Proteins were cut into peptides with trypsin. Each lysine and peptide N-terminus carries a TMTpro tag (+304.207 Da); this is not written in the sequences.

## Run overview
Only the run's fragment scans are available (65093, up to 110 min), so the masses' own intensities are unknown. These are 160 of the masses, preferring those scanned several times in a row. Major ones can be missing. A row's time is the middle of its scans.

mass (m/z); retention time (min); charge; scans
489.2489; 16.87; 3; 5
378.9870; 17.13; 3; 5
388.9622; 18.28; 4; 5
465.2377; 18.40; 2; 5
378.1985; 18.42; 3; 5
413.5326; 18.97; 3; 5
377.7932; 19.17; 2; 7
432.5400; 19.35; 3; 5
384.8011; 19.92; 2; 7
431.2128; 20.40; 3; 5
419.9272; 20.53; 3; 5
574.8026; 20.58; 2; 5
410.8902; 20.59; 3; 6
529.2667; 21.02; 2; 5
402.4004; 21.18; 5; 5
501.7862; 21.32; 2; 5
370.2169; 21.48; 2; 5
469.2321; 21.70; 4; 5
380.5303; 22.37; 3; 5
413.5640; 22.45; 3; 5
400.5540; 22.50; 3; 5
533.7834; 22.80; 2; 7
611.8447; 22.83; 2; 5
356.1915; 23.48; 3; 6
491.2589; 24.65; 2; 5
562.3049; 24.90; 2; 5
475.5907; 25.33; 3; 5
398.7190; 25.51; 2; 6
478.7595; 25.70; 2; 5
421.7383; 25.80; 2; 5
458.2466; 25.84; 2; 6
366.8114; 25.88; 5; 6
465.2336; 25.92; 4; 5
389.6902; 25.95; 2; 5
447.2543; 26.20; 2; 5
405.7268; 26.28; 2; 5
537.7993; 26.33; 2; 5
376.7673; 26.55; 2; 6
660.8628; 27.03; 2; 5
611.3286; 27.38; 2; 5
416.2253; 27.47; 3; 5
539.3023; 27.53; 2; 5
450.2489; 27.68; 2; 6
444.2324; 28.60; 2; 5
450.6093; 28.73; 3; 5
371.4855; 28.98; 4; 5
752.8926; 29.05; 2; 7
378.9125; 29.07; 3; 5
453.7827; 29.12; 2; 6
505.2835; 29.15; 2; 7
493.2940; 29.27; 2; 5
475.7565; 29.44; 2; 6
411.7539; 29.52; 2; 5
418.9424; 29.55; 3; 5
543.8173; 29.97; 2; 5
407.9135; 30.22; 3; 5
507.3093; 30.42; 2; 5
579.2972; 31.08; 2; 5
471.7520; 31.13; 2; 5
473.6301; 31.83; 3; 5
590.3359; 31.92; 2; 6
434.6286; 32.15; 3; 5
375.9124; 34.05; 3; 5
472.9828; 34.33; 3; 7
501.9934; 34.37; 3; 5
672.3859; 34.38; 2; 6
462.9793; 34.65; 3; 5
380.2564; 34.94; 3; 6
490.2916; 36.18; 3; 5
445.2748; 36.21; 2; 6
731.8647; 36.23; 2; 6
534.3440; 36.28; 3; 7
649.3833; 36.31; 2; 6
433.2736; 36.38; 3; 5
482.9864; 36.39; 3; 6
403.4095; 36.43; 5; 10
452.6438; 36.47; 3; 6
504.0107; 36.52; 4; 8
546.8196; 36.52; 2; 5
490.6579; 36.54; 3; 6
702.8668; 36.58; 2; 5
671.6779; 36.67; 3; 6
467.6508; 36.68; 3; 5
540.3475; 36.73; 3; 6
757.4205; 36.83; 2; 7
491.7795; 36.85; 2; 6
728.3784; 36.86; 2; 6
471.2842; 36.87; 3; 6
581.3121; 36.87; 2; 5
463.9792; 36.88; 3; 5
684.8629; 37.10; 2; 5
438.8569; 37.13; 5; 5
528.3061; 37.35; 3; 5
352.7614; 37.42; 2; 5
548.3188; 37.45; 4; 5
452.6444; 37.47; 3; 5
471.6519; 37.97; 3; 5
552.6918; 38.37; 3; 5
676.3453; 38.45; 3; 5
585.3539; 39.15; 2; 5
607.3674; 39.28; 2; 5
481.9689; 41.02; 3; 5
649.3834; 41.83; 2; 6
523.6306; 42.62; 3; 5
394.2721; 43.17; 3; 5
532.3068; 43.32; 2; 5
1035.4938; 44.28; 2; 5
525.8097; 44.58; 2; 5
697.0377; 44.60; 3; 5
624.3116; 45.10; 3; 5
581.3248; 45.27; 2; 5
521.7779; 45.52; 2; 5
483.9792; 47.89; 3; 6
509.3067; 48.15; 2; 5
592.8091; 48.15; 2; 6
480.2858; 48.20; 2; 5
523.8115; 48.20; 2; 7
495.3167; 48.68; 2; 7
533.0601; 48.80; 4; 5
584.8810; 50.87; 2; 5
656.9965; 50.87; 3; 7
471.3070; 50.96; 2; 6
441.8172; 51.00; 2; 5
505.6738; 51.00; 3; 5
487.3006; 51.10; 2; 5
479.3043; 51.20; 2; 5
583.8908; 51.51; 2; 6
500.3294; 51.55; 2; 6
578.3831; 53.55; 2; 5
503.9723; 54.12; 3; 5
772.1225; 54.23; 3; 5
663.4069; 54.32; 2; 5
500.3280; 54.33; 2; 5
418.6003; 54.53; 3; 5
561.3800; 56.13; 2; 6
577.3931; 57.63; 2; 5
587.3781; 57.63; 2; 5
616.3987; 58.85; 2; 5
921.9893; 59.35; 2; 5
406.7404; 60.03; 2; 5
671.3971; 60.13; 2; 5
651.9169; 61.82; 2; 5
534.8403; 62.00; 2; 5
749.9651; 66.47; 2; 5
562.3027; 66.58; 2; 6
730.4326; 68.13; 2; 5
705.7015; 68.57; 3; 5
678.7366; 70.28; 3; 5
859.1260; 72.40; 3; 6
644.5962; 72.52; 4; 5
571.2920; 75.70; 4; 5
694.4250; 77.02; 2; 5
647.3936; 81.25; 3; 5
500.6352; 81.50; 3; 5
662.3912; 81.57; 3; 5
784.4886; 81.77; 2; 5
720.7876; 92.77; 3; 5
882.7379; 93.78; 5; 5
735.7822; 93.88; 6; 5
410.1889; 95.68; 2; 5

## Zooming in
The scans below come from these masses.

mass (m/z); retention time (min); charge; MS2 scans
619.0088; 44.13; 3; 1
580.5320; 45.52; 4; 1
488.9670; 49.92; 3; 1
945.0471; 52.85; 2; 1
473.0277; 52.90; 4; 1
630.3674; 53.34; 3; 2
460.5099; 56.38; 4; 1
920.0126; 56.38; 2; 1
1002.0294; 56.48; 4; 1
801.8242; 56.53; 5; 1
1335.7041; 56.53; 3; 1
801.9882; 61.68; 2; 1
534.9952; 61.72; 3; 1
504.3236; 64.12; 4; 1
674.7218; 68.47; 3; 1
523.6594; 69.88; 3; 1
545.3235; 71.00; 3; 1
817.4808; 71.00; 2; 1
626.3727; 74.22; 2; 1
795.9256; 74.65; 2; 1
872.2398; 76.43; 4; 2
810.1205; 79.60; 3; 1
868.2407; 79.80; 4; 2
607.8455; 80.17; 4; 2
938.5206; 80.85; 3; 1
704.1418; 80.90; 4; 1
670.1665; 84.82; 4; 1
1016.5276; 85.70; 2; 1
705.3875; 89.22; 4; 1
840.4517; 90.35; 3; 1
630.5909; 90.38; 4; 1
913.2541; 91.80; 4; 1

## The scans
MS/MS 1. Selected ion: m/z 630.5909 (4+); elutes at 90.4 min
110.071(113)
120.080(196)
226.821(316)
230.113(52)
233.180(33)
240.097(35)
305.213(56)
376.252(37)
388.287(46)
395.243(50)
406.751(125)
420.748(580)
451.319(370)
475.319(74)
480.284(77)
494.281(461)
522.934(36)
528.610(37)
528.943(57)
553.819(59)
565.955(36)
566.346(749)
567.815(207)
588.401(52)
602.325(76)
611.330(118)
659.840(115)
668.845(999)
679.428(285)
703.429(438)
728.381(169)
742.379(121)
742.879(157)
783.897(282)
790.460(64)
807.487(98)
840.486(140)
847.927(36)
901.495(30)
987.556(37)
Sequence: AVLDHFFSDFTQQLDK
Confidence in the match: almost certain
Marked peaks: y1 = 451.319; y2 = 566.346; y3 = 679.428; y4 = 807.487; b1 = 376.252; b2 = 475.319; b3 = 588.401; b4 = 703.429; b5 = 840.486; b5^2+ = 420.748; b6 = 987.556; b6^2+ = 494.281; b7^2+ = 567.815; b8^2+ = 611.330; b9^2+ = 668.845; b10^2+ = 742.379; y4-NH3 = 790.460; y4-H2O^2+ = 395.243; b8-H2O^2+ = 602.325; b9-H2O^2+ = 659.840; b11-H2O^2+ = 783.897; b12-H2O^2+ = 847.927; TQ internal = 230.113; H immonium = 110.071; F immonium = 120.080; cleaved tag = 305.213; b10^2+ isotope = 742.879

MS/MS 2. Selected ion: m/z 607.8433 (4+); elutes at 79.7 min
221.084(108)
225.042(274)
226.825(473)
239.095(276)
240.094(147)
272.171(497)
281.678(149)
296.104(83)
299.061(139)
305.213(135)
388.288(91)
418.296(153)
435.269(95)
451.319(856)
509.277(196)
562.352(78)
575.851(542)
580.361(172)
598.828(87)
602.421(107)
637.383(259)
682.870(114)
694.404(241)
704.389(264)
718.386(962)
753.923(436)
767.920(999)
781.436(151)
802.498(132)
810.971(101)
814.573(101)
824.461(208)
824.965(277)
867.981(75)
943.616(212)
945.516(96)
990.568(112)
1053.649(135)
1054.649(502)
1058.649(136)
Sequence: MESFLQRPAAVLSGGEK
Confidence in the match: almost certain
Marked peaks: y1 = 451.319; y2 = 580.361; y3 = 637.383; y4 = 694.404; y5 = 781.436; b7^2+ = 598.828; b9^2+ = 682.870; b10^2+ = 718.386; b11^2+ = 767.920; b12^2+ = 824.461; b13^2+ = 867.981; y2-H2O = 562.352; y2-H2O^2+ = 281.678; cleaved tag = 305.213; b12^2+ isotope = 824.965

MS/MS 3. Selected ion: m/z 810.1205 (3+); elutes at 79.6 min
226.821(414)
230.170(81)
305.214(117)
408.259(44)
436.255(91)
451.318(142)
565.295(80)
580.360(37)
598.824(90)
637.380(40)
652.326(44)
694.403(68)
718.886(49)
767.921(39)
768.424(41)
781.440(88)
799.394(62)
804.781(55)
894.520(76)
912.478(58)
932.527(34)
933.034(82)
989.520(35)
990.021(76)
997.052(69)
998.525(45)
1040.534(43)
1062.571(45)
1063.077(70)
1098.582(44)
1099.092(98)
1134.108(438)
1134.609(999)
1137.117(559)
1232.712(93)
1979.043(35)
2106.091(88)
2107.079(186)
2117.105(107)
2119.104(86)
The same neutral mass as scan 2, at another charge and at about the same time. The peaks in common include scan 2's b7^2+, b11^2+, y1, y2, y3, y4 and y5.
Sequence: MESFLQRPAAVLSGGEK
Confidence in the match: almost certain
Marked peaks: y1 = 451.318; y2 = 580.360; y3 = 637.380; y4 = 694.403; y5 = 781.440; y6 = 894.520; y10 = 1232.712; y15^2+ = 932.527; y16^2+ = 997.052; b1 = 436.255; b2 = 565.295; b3 = 652.326; b4 = 799.394; b5 = 912.478; b6 = 1040.534; b7^2+ = 598.824; b11^2+ = 767.921; b16^2+ = 989.520; a1 = 408.259; cleaved tag = 305.214; b11^2+ isotope = 768.424; b16^2+ isotope = 990.021

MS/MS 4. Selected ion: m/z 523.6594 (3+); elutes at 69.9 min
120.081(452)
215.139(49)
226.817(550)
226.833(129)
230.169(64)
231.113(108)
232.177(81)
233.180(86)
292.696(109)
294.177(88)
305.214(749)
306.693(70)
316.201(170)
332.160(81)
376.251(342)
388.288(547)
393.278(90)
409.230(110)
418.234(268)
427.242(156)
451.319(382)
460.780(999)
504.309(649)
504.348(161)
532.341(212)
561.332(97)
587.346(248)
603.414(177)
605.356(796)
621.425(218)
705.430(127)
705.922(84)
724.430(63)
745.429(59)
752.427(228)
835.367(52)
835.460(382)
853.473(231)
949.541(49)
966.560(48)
Sequence: not identified

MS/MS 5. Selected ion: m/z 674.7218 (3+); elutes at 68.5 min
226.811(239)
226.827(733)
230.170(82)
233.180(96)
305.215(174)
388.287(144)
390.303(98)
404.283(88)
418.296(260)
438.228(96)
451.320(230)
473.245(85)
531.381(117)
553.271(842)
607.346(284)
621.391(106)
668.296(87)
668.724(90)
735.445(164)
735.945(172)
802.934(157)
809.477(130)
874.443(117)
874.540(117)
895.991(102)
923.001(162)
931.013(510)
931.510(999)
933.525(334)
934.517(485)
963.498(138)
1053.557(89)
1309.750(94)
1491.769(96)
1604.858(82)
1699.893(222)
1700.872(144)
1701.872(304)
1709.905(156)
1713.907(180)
Sequence: LIYDKIDYTNR
Confidence in the match: almost certain
Marked peaks: y4 = 553.271; y5 = 668.296; y7^2+ = 607.346; y9 = 1491.769; y10 = 1604.858; y10^2+ = 802.934; b1 = 418.296; b2 = 531.381; b4 = 809.477; b5^2+ = 621.391; b7^2+ = 735.445; a1 = 390.303; p-H2O^3+ = 668.724; cleaved tag = 305.215; b7^2+ isotope = 735.945

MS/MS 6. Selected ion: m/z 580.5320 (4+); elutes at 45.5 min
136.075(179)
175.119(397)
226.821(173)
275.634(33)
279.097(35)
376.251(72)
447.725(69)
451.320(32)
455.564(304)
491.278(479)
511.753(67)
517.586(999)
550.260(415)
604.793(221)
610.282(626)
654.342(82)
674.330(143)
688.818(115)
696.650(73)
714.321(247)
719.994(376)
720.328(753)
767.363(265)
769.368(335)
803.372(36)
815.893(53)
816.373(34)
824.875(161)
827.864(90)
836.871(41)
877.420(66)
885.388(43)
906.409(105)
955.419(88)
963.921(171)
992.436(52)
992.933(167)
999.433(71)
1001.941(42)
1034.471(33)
Sequence: ADYDADRWQSTRPYDR
Confidence in the match: almost certain
Marked peaks: y1 = 175.119; y4 = 550.260; y4^2+ = 275.634; y7^2+ = 447.725; y8^2+ = 511.753; y9^2+ = 604.793; y10^3+ = 455.564; y12^3+ = 517.586; y14^3+ = 610.282; b1 = 376.251; b2 = 491.278; b3 = 654.342; b4 = 769.368; y7-NH3 = 877.420; y10-NH3^2+ = 674.330; y12-NH3^2+ = 767.363; y13-NH3^2+ = 824.875; y14-NH3^2+ = 906.409; y15-NH3^2+ = 963.921; DY internal = 279.097; Y immonium = 136.075

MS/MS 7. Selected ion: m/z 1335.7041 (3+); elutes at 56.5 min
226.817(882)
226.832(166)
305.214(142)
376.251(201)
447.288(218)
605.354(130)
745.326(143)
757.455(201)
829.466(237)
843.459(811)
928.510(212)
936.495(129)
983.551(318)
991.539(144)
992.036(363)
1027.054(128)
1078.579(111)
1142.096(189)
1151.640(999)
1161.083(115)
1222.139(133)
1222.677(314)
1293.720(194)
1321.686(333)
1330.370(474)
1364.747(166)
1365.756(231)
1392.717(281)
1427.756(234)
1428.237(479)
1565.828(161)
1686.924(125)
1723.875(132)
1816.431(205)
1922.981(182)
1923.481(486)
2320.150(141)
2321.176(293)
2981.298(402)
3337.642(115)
Sequence: AAGTTTESETKPAGAATEGTAEAAAPAPEATVTPIR
Confidence in the match: highly likely
Marked peaks: y7 = 757.455; y9 = 983.551; y11 = 1151.640; y12 = 1222.677; y13 = 1293.720; y14 = 1364.747; y25 = 2320.150; b1 = 376.251; b2 = 447.288; b4 = 605.354; b7 = 936.495; b11^2+ = 843.459; b15^2+ = 991.539; b16^2+ = 1027.054; b18^2+ = 1142.096; cleaved tag = 305.214; y14 isotope = 1365.756

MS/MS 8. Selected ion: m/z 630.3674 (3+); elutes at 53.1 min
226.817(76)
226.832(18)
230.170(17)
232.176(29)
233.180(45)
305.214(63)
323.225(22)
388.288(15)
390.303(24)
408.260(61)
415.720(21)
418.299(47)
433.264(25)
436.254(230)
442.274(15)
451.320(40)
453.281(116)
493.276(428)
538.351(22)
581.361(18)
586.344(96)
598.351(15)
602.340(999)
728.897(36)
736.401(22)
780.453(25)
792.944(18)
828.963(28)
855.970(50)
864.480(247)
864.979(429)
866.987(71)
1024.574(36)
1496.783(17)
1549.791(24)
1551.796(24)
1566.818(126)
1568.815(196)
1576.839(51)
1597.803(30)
Sequence: IYQRPFGGQSK
Confidence in the match: highly likely
Marked peaks: y1 = 451.320; y2 = 538.351; y5 = 780.453; y7 = 1024.574; y10^2+ = 736.401; b1 = 418.299; b2 = 581.361; b4^2+ = 433.264; a1 = 390.303; cleaved tag = 305.214

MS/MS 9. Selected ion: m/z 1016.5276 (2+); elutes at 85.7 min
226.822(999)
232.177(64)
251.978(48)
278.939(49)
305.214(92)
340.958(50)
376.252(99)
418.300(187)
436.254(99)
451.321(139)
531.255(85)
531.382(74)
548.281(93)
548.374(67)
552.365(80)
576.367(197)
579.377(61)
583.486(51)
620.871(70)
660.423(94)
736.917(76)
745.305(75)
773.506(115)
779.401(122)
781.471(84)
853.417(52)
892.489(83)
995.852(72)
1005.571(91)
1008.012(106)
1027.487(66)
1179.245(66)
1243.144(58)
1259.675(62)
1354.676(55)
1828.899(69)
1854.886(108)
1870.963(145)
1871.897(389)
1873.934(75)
Sequence: MNQTLLSSFGTPFER
Confidence in the match: almost certain
Marked peaks: y4 = 548.281; y7 = 853.417; y9 = 1027.487; b1 = 436.254; b4 = 779.401; b5 = 892.489; b6 = 1005.571; y4-NH3 = 531.255; p-NH3^2+ = 1008.012; cleaved tag = 305.214

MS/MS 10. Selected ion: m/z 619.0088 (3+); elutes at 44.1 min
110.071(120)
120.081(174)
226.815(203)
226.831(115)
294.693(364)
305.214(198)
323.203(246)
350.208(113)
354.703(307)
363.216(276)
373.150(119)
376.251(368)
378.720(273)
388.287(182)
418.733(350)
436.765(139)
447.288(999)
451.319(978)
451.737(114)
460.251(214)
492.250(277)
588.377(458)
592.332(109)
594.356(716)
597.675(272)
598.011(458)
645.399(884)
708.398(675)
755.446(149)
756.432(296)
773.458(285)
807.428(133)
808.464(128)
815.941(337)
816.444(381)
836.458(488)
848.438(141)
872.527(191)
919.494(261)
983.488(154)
Sequence: AAFNQM(ox)VQGHK
Confidence in the match: almost certain
Marked peaks: y1 = 451.319; y2 = 588.377; y2^2+ = 294.693; y3 = 645.399; y3^2+ = 323.203; y4 = 773.458; y5 = 872.527; y5^2+ = 436.765; b1 = 376.251; b2 = 447.288; b3 = 594.356; b4 = 708.398; b5 = 836.458; b6 = 983.488; y4-H2O = 755.446; y4-NH3 = 756.432; y4-NH3^2+ = 378.720; b6-CH4SO = 919.494; a5 = 808.464; p-CH4SO^3+ = 597.675; H immonium = 110.071; F immonium = 120.081; cleaved tag = 305.214; p-CH4SO^3+ isotope = 598.011

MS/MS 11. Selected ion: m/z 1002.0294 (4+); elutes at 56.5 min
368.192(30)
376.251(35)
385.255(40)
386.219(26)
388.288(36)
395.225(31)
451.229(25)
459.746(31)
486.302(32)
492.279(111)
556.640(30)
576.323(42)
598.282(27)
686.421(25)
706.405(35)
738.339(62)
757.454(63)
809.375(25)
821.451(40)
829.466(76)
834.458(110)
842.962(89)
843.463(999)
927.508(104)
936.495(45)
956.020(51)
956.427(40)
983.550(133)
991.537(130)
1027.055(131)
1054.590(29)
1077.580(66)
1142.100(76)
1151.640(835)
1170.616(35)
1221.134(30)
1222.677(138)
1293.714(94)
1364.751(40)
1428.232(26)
The same neutral mass as scan 7, in a different charge state and at about the same time. Recurring here: that scan's b16^2+, b18^2+, y7, y9, y11, y12, y13 and y14.
Sequence: AAGTTTESETKPAGAATEGTAEAAAPAPEATVTPIR
Confidence in the match: almost certain
Marked peaks: y3 = 385.255; y4 = 486.302; y6 = 686.421; y7 = 757.454; y9 = 983.550; y9^2+ = 492.279; y10 = 1054.590; y11 = 1151.640; y11^2+ = 576.323; y12 = 1222.677; y13 = 1293.714; y14 = 1364.751; b1 = 376.251; b5 = 706.405; b7 = 936.495; b11^2+ = 843.463; b13^2+ = 927.508; b14^2+ = 956.020; b15^2+ = 991.537; b16^2+ = 1027.055; b17^2+ = 1077.580; b18^2+ = 1142.100; b19^2+ = 1170.616; b20^2+ = 1221.134; b11-H2O^2+ = 834.458; PAGAA internal = 368.192

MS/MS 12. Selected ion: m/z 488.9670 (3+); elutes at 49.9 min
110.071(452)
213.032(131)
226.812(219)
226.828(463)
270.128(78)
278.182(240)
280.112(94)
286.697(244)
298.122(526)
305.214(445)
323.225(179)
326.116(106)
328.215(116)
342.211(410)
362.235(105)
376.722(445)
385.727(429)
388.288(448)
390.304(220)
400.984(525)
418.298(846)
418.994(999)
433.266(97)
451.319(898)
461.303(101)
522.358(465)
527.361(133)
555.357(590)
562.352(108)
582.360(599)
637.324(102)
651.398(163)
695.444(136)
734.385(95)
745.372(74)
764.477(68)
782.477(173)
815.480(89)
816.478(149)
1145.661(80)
Sequence: IHQSLMK
Confidence in the match: almost certain
Marked peaks: y1 = 451.319; y2 = 582.360; y3 = 695.444; y4 = 782.477; b1 = 418.298; b2 = 555.357; b2^2+ = 278.182; b3^2+ = 342.211; b4^2+ = 385.727; b4-H2O^2+ = 376.722; b5-H2O^2+ = 433.266; a1 = 390.304; a2 = 527.361; H immonium = 110.071; cleaved tag = 305.214

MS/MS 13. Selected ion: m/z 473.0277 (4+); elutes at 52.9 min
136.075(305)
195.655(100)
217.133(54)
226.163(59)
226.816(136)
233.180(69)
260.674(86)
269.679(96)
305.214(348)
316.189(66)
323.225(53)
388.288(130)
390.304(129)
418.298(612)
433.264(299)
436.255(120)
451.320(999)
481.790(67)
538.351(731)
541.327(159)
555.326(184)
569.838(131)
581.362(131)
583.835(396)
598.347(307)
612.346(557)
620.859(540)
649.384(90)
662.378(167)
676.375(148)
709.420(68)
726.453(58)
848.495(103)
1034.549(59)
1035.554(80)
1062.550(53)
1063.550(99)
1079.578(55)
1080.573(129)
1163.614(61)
Same neutral mass as scan 8, at another charge and at about the same time. Recurring here: scan 8's b1, b2, b4^2+, y1 and y2.
Sequence: IYQRPFGGQSK
Confidence in the match: almost certain
Marked peaks: y1 = 451.320; y1^2+ = 226.163; y2 = 538.351; y2^2+ = 269.679; b1 = 418.298; b2 = 581.362; b3 = 709.420; b4^2+ = 433.264; b5^2+ = 481.790; b6^2+ = 555.326; b7^2+ = 583.835; b8^2+ = 612.346; b9^2+ = 676.375; y2-H2O^2+ = 260.674; y3-NH3 = 649.384; b4-NH3 = 848.495; a1 = 390.304; Y immonium = 136.075; cleaved tag = 305.214

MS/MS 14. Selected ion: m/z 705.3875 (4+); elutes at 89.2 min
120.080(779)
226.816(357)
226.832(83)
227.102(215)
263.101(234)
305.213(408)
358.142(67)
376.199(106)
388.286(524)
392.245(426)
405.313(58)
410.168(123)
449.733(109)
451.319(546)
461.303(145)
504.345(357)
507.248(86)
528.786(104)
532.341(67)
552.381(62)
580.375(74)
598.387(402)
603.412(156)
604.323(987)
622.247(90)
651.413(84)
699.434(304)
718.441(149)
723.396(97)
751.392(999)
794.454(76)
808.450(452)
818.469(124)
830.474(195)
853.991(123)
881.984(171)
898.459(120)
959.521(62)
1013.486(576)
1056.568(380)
Sequence: SPDFFDVAKFPEMTFK
Confidence in the match: almost certain
Marked peaks: y1 = 451.319; y2 = 598.387; y3 = 699.434; y4 = 830.474; y5 = 959.521; y6 = 1056.568; y6^2+ = 528.786; y8^2+ = 818.469; y9^2+ = 853.991; b1 = 392.245; b3 = 604.323; b4 = 751.392; b5 = 898.459; b6 = 1013.486; b9^2+ = 808.450; b10^2+ = 881.984; y2-H2O = 580.375; a2 = 461.303; a4 = 723.396; PE internal = 227.102; DF internal = 263.101; PEM internal = 358.142; DFF internal = 410.168; AK internal = 504.345; VAK internal = 603.412; PDFFD internal = 622.247; AKF internal = 651.413; DVAK internal = 718.441; F immonium = 120.080; cleaved tag = 305.213

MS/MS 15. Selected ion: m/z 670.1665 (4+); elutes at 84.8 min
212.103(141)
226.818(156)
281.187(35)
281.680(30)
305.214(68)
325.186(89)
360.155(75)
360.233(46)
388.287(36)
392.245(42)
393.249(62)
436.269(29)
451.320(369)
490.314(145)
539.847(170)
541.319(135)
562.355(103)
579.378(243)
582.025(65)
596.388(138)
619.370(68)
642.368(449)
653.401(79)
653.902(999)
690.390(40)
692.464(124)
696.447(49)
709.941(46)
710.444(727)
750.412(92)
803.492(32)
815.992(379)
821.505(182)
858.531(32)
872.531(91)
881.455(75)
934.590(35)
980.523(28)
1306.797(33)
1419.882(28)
Sequence: NKQVIDIPNLIELQK
Confidence in the match: almost certain
Marked peaks: y1 = 451.320; y2 = 579.378; y3 = 692.464; y4 = 821.505; y5 = 934.590; b3^2+ = 490.314; b4^2+ = 539.847; b5^2+ = 596.388; b6 = 1306.797; b6^2+ = 653.902; b7 = 1419.882; b7^2+ = 710.444; b9^2+ = 815.992; b10^2+ = 872.531; y2-NH3 = 562.355; y2-NH3^2+ = 281.680; y4-H2O = 803.492; PN internal = 212.103; IPN internal = 325.186; cleaved tag = 305.214

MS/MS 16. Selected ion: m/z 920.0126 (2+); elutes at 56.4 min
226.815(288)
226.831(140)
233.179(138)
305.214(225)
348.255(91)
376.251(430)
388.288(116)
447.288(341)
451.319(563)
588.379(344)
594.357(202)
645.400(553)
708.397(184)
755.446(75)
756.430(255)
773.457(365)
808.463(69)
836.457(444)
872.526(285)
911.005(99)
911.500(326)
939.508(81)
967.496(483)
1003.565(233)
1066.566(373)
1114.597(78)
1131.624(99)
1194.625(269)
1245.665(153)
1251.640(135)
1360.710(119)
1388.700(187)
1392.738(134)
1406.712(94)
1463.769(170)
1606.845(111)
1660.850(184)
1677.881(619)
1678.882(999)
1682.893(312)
Against scan 10, this peptide measures about 15.99 Da lighter. Recurring here: that scan's b3, b4, b5, y1, y2, y3, y4 and y5. Shifted by that mass: that scan's b6 to 967.496.
Sequence: AAFNQMVQGHK
Confidence in the match: almost certain
Marked peaks: y1 = 451.319; y2 = 588.379; y3 = 645.400; y4 = 773.457; y5 = 872.526; y6 = 1003.565; y7 = 1131.624; y8 = 1245.665; y9 = 1392.738; y10 = 1463.769; b1 = 376.251; b2 = 447.288; b3 = 594.357; b4 = 708.397; b5 = 836.457; b6 = 967.496; b7 = 1066.566; b8 = 1194.625; b9 = 1251.640; b10 = 1388.700; y4-H2O = 755.446; y4-NH3 = 756.430; y7-NH3 = 1114.597; a1 = 348.255; a5 = 808.463; a6 = 939.508; a10 = 1360.710; p-H2O^2+ = 911.005; p-NH3^2+ = 911.500; cleaved tag = 305.214

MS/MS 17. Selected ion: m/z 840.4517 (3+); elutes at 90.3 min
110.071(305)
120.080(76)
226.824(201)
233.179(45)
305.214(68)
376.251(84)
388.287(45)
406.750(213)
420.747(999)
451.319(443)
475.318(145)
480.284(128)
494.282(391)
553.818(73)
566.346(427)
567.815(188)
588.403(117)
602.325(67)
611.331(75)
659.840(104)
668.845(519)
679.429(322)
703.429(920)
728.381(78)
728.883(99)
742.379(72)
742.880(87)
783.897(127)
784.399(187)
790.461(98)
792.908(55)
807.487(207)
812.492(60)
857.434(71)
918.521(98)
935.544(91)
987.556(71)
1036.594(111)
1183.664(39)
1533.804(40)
The same neutral mass as scan 1, in a different charge state and at about the same time. Shared peaks include scan 1's b7^2+, b8^2+, b9^2+, b10^2+, y1, y2, y3 and y4.
Sequence: AVLDHFFSDFTQQLDK
Confidence in the match: almost certain
Marked peaks: y1 = 451.319; y2 = 566.346; y3 = 679.429; y4 = 807.487; y5 = 935.544; y6 = 1036.594; y7 = 1183.664; b1 = 376.251; b2 = 475.318; b3 = 588.403; b4 = 703.429; b5^2+ = 420.747; b6 = 987.556; b6^2+ = 494.282; b7^2+ = 567.815; b8^2+ = 611.331; b9^2+ = 668.845; b10^2+ = 742.379; b11^2+ = 792.908; y4-NH3 = 790.461; y5-NH3 = 918.521; b8-H2O^2+ = 602.325; b9-H2O^2+ = 659.840; b11-H2O^2+ = 783.897; H immonium = 110.071; F immonium = 120.080; cleaved tag = 305.214; b10^2+ isotope = 742.880; b11-H2O^2+ isotope = 784.399

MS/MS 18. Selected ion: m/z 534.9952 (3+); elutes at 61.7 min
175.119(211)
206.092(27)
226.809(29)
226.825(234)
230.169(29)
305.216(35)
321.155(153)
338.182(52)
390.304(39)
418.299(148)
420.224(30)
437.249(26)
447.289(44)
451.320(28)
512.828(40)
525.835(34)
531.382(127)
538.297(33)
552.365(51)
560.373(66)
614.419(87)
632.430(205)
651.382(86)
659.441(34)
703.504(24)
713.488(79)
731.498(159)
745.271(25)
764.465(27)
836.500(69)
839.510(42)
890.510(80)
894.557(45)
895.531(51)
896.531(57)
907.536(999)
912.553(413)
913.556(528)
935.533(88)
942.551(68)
Sequence: AALVQYTTK
Confidence in the match: highly likely
Marked peaks: y1 = 451.320; y2 = 552.365; b2 = 447.289; b3 = 560.373; b4 = 659.441; cleaved tag = 305.216

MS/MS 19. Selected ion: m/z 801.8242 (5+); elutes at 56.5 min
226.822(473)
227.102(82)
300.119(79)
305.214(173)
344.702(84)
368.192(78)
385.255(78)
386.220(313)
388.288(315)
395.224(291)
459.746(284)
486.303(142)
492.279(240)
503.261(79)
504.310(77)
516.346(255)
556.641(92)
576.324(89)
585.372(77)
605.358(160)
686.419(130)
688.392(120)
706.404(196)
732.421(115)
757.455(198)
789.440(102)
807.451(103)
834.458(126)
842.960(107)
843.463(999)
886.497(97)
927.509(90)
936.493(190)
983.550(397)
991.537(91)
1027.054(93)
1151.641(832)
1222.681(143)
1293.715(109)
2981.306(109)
Same neutral mass as scan 11, at another charge and at about the same time. Recurring here: scan 11's y6, y7, y9, y9^2+, y11, y11^2+, y12 and y13.
Sequence: AAGTTTESETKPAGAATEGTAEAAAPAPEATVTPIR
Confidence in the match: almost certain
Marked peaks: y3 = 385.255; y4 = 486.303; y5 = 585.372; y6 = 686.419; y7 = 757.455; y8 = 886.497; y9 = 983.550; y9^2+ = 492.279; y11 = 1151.641; y11^2+ = 576.324; y12 = 1222.681; y13 = 1293.715; b3 = 504.310; b4 = 605.358; b5 = 706.404; b6 = 807.451; b7 = 936.493; b11^2+ = 843.463; b13^2+ = 927.509; b15^2+ = 991.537; b16^2+ = 1027.054; b5-H2O = 688.392; b6-H2O = 789.440; b11-H2O^2+ = 834.458; PE internal = 227.102; PAGAA internal = 368.192; cleaved tag = 305.214

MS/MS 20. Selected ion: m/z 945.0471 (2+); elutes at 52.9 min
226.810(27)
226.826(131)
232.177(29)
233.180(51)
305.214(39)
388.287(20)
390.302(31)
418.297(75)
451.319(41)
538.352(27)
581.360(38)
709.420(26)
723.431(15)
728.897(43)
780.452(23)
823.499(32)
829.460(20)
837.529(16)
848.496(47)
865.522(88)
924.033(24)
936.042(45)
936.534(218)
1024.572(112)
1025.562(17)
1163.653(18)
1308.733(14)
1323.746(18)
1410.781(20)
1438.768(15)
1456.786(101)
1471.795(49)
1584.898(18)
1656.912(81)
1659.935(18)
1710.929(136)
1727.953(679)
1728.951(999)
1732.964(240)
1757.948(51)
Same neutral mass as scan 8, in a different charge state and at about the same time. The peaks in common include scan 8's b1, b2, y1, y2, y5 and y7.
Sequence: IYQRPFGGQSK
Confidence in the match: almost certain
Marked peaks: y1 = 451.319; y2 = 538.352; y4 = 723.431; y5 = 780.452; y7 = 1024.572; y9 = 1308.733; y10 = 1471.795; b1 = 418.297; b2 = 581.360; b3 = 709.420; b4 = 865.522; b10 = 1438.768; y8-NH3 = 1163.653; b4-NH3 = 848.496; a1 = 390.302; a4 = 837.529; a10 = 1410.781; p-H2O^2+ = 936.042; p-NH3^2+ = 936.534; cleaved tag = 305.214

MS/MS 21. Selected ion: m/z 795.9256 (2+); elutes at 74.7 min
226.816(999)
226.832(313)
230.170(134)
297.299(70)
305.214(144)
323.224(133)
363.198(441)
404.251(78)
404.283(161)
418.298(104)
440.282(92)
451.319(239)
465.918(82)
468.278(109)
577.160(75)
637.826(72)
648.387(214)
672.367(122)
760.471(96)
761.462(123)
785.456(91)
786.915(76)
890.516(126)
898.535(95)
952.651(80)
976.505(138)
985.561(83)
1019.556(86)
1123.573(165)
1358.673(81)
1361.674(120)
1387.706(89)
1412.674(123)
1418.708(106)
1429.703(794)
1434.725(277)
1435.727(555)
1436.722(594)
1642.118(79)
Sequence: YFGLLSQDSTR
Confidence in the match: almost certain
Marked peaks: y3 = 363.198; y9 = 976.505; y10 = 1123.573; b1 = 468.278; b3 = 672.367; b4 = 785.456; b5 = 898.535; b6 = 985.561; a1 = 440.282; p-H2O^2+ = 786.915; cleaved tag = 305.214

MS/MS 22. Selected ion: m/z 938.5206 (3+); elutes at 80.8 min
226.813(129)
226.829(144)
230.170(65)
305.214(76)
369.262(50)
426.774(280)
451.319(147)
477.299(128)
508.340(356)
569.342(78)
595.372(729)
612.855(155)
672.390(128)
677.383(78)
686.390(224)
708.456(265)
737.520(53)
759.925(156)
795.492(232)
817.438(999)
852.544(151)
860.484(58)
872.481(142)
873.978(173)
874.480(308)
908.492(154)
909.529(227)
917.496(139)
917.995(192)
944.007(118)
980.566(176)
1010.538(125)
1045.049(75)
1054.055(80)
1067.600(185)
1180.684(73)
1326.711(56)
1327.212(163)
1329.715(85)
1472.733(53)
Sequence: KDTPSSFFDLSANSLSGK
Confidence in the match: almost certain
Marked peaks: y1 = 451.319; y2 = 508.340; y3 = 595.372; y4 = 708.456; y5 = 795.492; y6 = 909.529; y7 = 980.566; y8 = 1067.600; y9 = 1180.684; b1 = 737.520; b1^2+ = 369.262; b2 = 852.544; b2^2+ = 426.774; b3^2+ = 477.299; b5^2+ = 569.342; b6^2+ = 612.855; b7^2+ = 686.390; b8^2+ = 759.925; b9^2+ = 817.438; b10^2+ = 873.978; b11^2+ = 917.496; b7-H2O^2+ = 677.383; b11-H2O^2+ = 908.492; b12-H2O^2+ = 944.007; cleaved tag = 305.214; b10^2+ isotope = 874.480; b11^2+ isotope = 917.995

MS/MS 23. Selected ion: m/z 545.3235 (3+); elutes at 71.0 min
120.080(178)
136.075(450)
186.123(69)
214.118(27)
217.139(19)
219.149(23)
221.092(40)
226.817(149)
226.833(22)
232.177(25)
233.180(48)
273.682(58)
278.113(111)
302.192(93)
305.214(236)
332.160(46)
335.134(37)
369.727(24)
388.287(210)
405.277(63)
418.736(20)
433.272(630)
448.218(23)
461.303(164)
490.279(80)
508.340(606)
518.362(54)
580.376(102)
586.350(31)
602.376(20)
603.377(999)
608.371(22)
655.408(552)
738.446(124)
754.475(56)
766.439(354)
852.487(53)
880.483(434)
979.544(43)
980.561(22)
Sequence: QLGYNVFKG
Confidence in the match: almost certain
Marked peaks: y2 = 508.340; y3 = 655.408; y4 = 754.475; b1 = 433.272; b3 = 603.377; b4 = 766.439; b5 = 880.483; b6 = 979.544; b3-NH3 = 586.350; a1 = 405.277; a2 = 518.362; a4 = 738.446; a5 = 852.487; NV-CO internal = 186.123; NV internal = 214.118; GY internal = 221.092; YN internal = 278.113; GYN internal = 335.134; LGYN internal = 448.218; FK internal = 580.376; F immonium = 120.080; Y immonium = 136.075; cleaved tag = 305.214

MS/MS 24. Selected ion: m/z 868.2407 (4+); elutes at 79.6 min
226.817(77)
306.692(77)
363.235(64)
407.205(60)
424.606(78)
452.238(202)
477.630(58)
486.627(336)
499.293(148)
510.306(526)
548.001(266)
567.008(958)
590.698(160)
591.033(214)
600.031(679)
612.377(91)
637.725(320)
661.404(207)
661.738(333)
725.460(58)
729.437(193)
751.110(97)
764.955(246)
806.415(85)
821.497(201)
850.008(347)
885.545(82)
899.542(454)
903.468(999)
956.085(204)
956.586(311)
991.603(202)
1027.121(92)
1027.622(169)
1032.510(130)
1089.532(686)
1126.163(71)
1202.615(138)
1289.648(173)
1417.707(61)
Sequence: GHIINKGEAIGVIAAQSIGEPGTQLTMR
Confidence in the match: almost certain
Marked peaks: y3 = 407.205; y7 = 806.415; y8 = 903.468; y8^2+ = 452.238; y9 = 1032.510; y10 = 1089.532; y11 = 1202.615; y12 = 1289.648; y13 = 1417.707; b2 = 499.293; b3 = 612.377; b3^2+ = 306.692; b4 = 725.460; b4^2+ = 363.235; b6^3+ = 424.606; b8^2+ = 729.437; b8^3+ = 486.627; b9^2+ = 764.955; b9^3+ = 510.306; b10^2+ = 821.497; b10^3+ = 548.001; b11^2+ = 850.008; b11^3+ = 567.008; b12^2+ = 899.542; b12^3+ = 600.031; b13^2+ = 956.085; b13^3+ = 637.725; b14^2+ = 991.603; b14^3+ = 661.404; b15^2+ = 1027.121; b17-NH3^2+ = 1126.163; b14^3+ isotope = 661.738; b13^2+ isotope = 956.586; b15^2+ isotope = 1027.622

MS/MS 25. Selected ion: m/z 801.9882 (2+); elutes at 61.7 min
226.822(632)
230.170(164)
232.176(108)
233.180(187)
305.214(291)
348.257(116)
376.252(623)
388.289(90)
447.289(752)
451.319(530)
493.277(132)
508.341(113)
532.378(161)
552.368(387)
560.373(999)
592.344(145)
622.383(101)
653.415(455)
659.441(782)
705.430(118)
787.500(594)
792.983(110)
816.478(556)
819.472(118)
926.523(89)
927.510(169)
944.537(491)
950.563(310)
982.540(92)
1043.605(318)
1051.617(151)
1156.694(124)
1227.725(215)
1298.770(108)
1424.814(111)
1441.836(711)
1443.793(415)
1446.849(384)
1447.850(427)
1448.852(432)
The same neutral mass as scan 18, at another charge and at about the same time. Recurring here: scan 18's b2, b3, b4, y1 and y2.
Sequence: AALVQYTTK
Confidence in the match: almost certain
Marked peaks: y1 = 451.319; y2 = 552.368; y3 = 653.415; y4 = 816.478; y5 = 944.537; y6 = 1043.605; y7 = 1156.694; y8 = 1227.725; b1 = 376.252; b2 = 447.289; b3 = 560.373; b4 = 659.441; b5 = 787.500; b6 = 950.563; b7 = 1051.617; y5-H2O = 926.523; y5-NH3 = 927.510; a1 = 348.257; a3 = 532.378; p-H2O^2+ = 792.983; cleaved tag = 305.214
Probably mixed in: GMVLNYNGK, 2+, precursor 802.46. Ions: b2 = 493.277; y2 = 508.341; b3 = 592.344; y3 = 622.383; b4 = 705.430; b5 = 819.472; b6 = 982.540

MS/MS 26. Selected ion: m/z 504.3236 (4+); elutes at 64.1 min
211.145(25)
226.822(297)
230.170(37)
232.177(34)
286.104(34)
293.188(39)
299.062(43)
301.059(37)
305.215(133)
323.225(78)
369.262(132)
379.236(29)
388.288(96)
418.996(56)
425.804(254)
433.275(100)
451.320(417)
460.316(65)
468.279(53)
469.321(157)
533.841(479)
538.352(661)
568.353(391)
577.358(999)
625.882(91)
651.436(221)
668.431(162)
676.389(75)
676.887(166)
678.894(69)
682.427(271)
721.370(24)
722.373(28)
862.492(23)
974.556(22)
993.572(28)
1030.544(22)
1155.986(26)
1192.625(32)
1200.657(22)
Sequence: KISESPLLSK
Confidence in the match: almost certain
Marked peaks: y1 = 451.320; y2 = 538.352; y3 = 651.436; b1^2+ = 369.262; b2^2+ = 425.804; b3^2+ = 469.321; b4^2+ = 533.841; b5^2+ = 577.358; b6^2+ = 625.882; b7^2+ = 682.427; b3-H2O^2+ = 460.316; b5-H2O^2+ = 568.353; PL internal = 211.145; cleaved tag = 305.215

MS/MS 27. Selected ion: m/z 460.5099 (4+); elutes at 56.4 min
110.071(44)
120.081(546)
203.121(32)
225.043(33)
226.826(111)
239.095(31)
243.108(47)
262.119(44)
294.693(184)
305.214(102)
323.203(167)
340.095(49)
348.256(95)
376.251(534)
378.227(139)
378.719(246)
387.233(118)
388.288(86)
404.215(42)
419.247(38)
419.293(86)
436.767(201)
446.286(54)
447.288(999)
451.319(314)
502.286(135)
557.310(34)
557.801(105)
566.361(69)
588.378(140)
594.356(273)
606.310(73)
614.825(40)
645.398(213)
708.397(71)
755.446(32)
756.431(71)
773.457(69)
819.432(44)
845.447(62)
Same neutral mass as scan 16, in a different charge state and at about the same time. The peaks in common include scan 16's b1, b2, b3, b4, y1, y2, y3 and y4.
Sequence: AAFNQMVQGHK
Confidence in the match: almost certain
Marked peaks: y1 = 451.319; y2 = 588.378; y2^2+ = 294.693; y3 = 645.398; y3^2+ = 323.203; y4 = 773.457; y4^2+ = 387.233; y5^2+ = 436.767; y6^2+ = 502.286; b1 = 376.251; b2 = 447.288; b3 = 594.356; b4 = 708.397; y4-H2O = 755.446; y4-NH3 = 756.431; y4-NH3^2+ = 378.719; y7-NH3^2+ = 557.801; y8-NH3^2+ = 614.825; b5-NH3 = 819.432; a1 = 348.256; a2 = 419.293; a3 = 566.361; NQ internal = 243.108; FN internal = 262.119; H immonium = 110.071; F immonium = 120.081; cleaved tag = 305.214

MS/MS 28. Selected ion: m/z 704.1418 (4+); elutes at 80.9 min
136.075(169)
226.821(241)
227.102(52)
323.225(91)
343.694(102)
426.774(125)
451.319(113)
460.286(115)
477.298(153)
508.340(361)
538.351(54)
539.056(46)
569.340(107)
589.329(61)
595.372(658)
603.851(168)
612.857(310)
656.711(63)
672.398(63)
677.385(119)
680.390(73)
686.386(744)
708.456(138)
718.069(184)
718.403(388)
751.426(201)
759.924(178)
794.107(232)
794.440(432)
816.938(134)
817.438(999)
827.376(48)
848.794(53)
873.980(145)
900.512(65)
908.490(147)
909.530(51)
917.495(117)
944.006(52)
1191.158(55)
The same neutral mass as scan 22, in a different charge state and at about the same time. Shared peaks include that scan's b9^2+, b10^2+, b11^2+, y1, y2, y3, y4 and y6.
Sequence: KDTPSSFFDLSANSLSGK
Confidence in the match: almost certain
Marked peaks: y1 = 451.319; y2 = 508.340; y3 = 595.372; y4 = 708.456; y6 = 909.530; b2^2+ = 426.774; b3^2+ = 477.298; b5^2+ = 569.340; b6^2+ = 612.857; b7^2+ = 686.386; b8^2+ = 759.924; b9^2+ = 817.438; b10^2+ = 873.980; b11^2+ = 917.495; b6-H2O^2+ = 603.851; b7-H2O^2+ = 677.385; b11-H2O^2+ = 908.490; b12-H2O^2+ = 944.006

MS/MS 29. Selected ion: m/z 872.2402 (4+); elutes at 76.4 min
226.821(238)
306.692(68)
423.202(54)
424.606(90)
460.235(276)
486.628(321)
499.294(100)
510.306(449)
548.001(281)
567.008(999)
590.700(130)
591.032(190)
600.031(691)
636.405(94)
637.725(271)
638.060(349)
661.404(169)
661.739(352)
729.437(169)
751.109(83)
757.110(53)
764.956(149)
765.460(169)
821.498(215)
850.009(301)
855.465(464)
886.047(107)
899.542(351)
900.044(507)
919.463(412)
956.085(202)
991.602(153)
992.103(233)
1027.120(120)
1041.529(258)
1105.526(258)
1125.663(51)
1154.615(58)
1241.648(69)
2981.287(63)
Compared with scan 24, the neutral mass is about 16.00 Da heavier. Shared peaks include that scan's b11^3+, b12^2+, b12^3+, b13^2+, b13^3+, b14^2+, b14^3+ and b15^2+. Shifted by that mass, divided by the ion's charge: scan 24's y3 to 423.202, y8 to 919.463, y8^2+ to 460.235, y10 to 1105.526.
Sequence: GHIINKGEAIGVIAAQSIGEPGTQLTM(ox)R
Confidence in the match: almost certain
Marked peaks: y3 = 423.202; y8 = 919.463; y8^2+ = 460.235; y10 = 1105.526; b2 = 499.294; b3^2+ = 306.692; b6^2+ = 636.405; b6^3+ = 424.606; b8^2+ = 729.437; b8^3+ = 486.628; b9^2+ = 764.956; b9^3+ = 510.306; b10^2+ = 821.498; b10^3+ = 548.001; b11^2+ = 850.009; b11^3+ = 567.008; b12^2+ = 899.542; b12^3+ = 600.031; b13^2+ = 956.085; b13^3+ = 637.725; b14^2+ = 991.602; b14^3+ = 661.404; b15^2+ = 1027.120; y8-CH4SO = 855.465; y10-CH4SO = 1041.529; y11-CH4SO = 1154.615; y12-CH4SO = 1241.648; b17-H2O^2+ = 1125.663; b13^3+ isotope = 638.060; b14^3+ isotope = 661.739; b9^2+ isotope = 765.460; b12^2+ isotope = 900.044; b14^2+ isotope = 992.103

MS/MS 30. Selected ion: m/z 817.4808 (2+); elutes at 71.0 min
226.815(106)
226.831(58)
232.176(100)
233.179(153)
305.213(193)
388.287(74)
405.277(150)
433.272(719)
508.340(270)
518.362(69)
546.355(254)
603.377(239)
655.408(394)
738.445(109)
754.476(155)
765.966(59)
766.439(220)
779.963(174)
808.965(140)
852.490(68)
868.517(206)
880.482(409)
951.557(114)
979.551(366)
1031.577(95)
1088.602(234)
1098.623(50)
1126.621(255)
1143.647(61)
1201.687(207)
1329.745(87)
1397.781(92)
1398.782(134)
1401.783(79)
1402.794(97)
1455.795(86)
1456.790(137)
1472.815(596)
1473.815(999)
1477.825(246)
Same neutral mass as scan 23, in a different charge state and at about the same time. Recurring here: scan 23's b1, b3, b4, b5, b6, y2, y3 and y4.
Sequence: QLGYNVFKG
Confidence in the match: almost certain
Marked peaks: y2 = 508.340; y3 = 655.408; y4 = 754.476; y5 = 868.517; y6 = 1031.577; y7 = 1088.602; y8 = 1201.687; b1 = 433.272; b2 = 546.355; b3 = 603.377; b4 = 766.439; b5 = 880.482; b6 = 979.551; b7 = 1126.621; b8^2+ = 779.963; a1 = 405.277; a2 = 518.362; a4 = 738.445; a5 = 852.490; a6 = 951.557; a7 = 1098.623; p-NH3^2+ = 808.965; cleaved tag = 305.213

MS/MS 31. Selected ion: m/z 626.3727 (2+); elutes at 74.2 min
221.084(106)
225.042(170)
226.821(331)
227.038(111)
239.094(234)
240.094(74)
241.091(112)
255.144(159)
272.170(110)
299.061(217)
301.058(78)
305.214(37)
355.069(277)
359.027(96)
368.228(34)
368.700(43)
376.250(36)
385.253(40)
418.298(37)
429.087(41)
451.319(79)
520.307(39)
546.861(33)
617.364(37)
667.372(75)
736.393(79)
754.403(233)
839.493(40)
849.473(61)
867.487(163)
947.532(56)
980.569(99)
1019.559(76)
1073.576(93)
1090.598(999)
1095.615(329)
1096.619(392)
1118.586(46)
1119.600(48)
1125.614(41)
Sequence: GSAFSLLPR
Confidence in the match: almost certain
Marked peaks: y2 = 272.170; y3 = 385.253; b3 = 520.307; b4 = 667.372; b5 = 754.403; b6 = 867.487; b7 = 980.569; y2-NH3 = 255.144; y3-NH3 = 368.228; b5-H2O = 736.393; b6-H2O = 849.473; a6 = 839.493; p-H2O^2+ = 617.364; cleaved tag = 305.214

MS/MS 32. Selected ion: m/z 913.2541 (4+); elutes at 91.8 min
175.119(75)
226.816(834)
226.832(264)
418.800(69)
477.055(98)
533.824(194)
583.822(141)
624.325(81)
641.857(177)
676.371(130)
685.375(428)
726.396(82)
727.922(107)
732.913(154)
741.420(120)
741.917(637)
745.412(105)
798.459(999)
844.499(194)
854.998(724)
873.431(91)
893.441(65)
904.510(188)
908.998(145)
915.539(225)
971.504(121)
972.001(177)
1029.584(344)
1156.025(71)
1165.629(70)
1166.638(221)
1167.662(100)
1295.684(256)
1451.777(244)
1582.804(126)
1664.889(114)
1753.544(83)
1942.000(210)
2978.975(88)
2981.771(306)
Sequence: VKDDSESLLLPVYMGVEHNAASWLVLR
Confidence in the match: almost certain
Marked peaks: y1 = 175.119; y7 = 844.499; y8 = 915.539; y9 = 1029.584; y10 = 1166.638; y10^2+ = 583.822; y11 = 1295.684; y13 = 1451.777; y13^2+ = 726.396; y14 = 1582.804; y15^2+ = 873.431; y17 = 1942.000; y17^2+ = 971.504; b2^2+ = 418.800; b4^2+ = 533.824; b6^2+ = 641.857; b7^2+ = 685.375; b8^2+ = 741.917; b9^2+ = 798.459; b10^2+ = 854.998; b7-H2O^2+ = 676.371; b8-H2O^2+ = 732.913; p-NH3^4+ = 908.998; y17^2+ isotope = 972.001

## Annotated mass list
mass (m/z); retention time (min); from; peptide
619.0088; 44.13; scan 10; AAFNQM(ox)VQGHK
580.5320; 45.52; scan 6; ADYDADRWQSTRPYDR
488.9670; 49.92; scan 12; IHQSLMK
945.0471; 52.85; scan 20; IYQRPFGGQSK
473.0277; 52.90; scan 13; IYQRPFGGQSK
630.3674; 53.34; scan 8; IYQRPFGGQSK
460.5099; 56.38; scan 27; AAFNQMVQGHK
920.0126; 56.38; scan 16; AAFNQMVQGHK
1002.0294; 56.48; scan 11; AAGTTTESETKPAGAATEGTAEAAAPAPEATVTPIR
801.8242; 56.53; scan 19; AAGTTTESETKPAGAATEGTAEAAAPAPEATVTPIR
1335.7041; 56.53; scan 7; AAGTTTESETKPAGAATEGTAEAAAPAPEATVTPIR
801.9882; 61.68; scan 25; AALVQYTTK
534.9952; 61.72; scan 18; AALVQYTTK
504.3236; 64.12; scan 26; KISESPLLSK
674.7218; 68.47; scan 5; LIYDKIDYTNR
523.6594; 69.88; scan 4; not assigned
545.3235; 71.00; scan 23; QLGYNVFKG
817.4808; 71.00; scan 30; QLGYNVFKG
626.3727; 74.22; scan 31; GSAFSLLPR
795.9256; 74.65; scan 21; YFGLLSQDSTR
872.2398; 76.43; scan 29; GHIINKGEAIGVIAAQSIGEPGTQLTM(ox)R
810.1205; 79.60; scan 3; MESFLQRPAAVLSGGEK
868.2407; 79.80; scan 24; GHIINKGEAIGVIAAQSIGEPGTQLTMR
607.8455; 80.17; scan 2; MESFLQRPAAVLSGGEK
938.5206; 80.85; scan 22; KDTPSSFFDLSANSLSGK
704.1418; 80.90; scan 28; KDTPSSFFDLSANSLSGK
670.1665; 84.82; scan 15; NKQVIDIPNLIELQK
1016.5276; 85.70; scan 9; MNQTLLSSFGTPFER
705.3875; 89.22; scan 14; SPDFFDVAKFPEMTFK
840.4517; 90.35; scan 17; AVLDHFFSDFTQQLDK
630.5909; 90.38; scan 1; AVLDHFFSDFTQQLDK
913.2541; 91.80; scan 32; VKDDSESLLLPVYMGVEHNAASWLVLR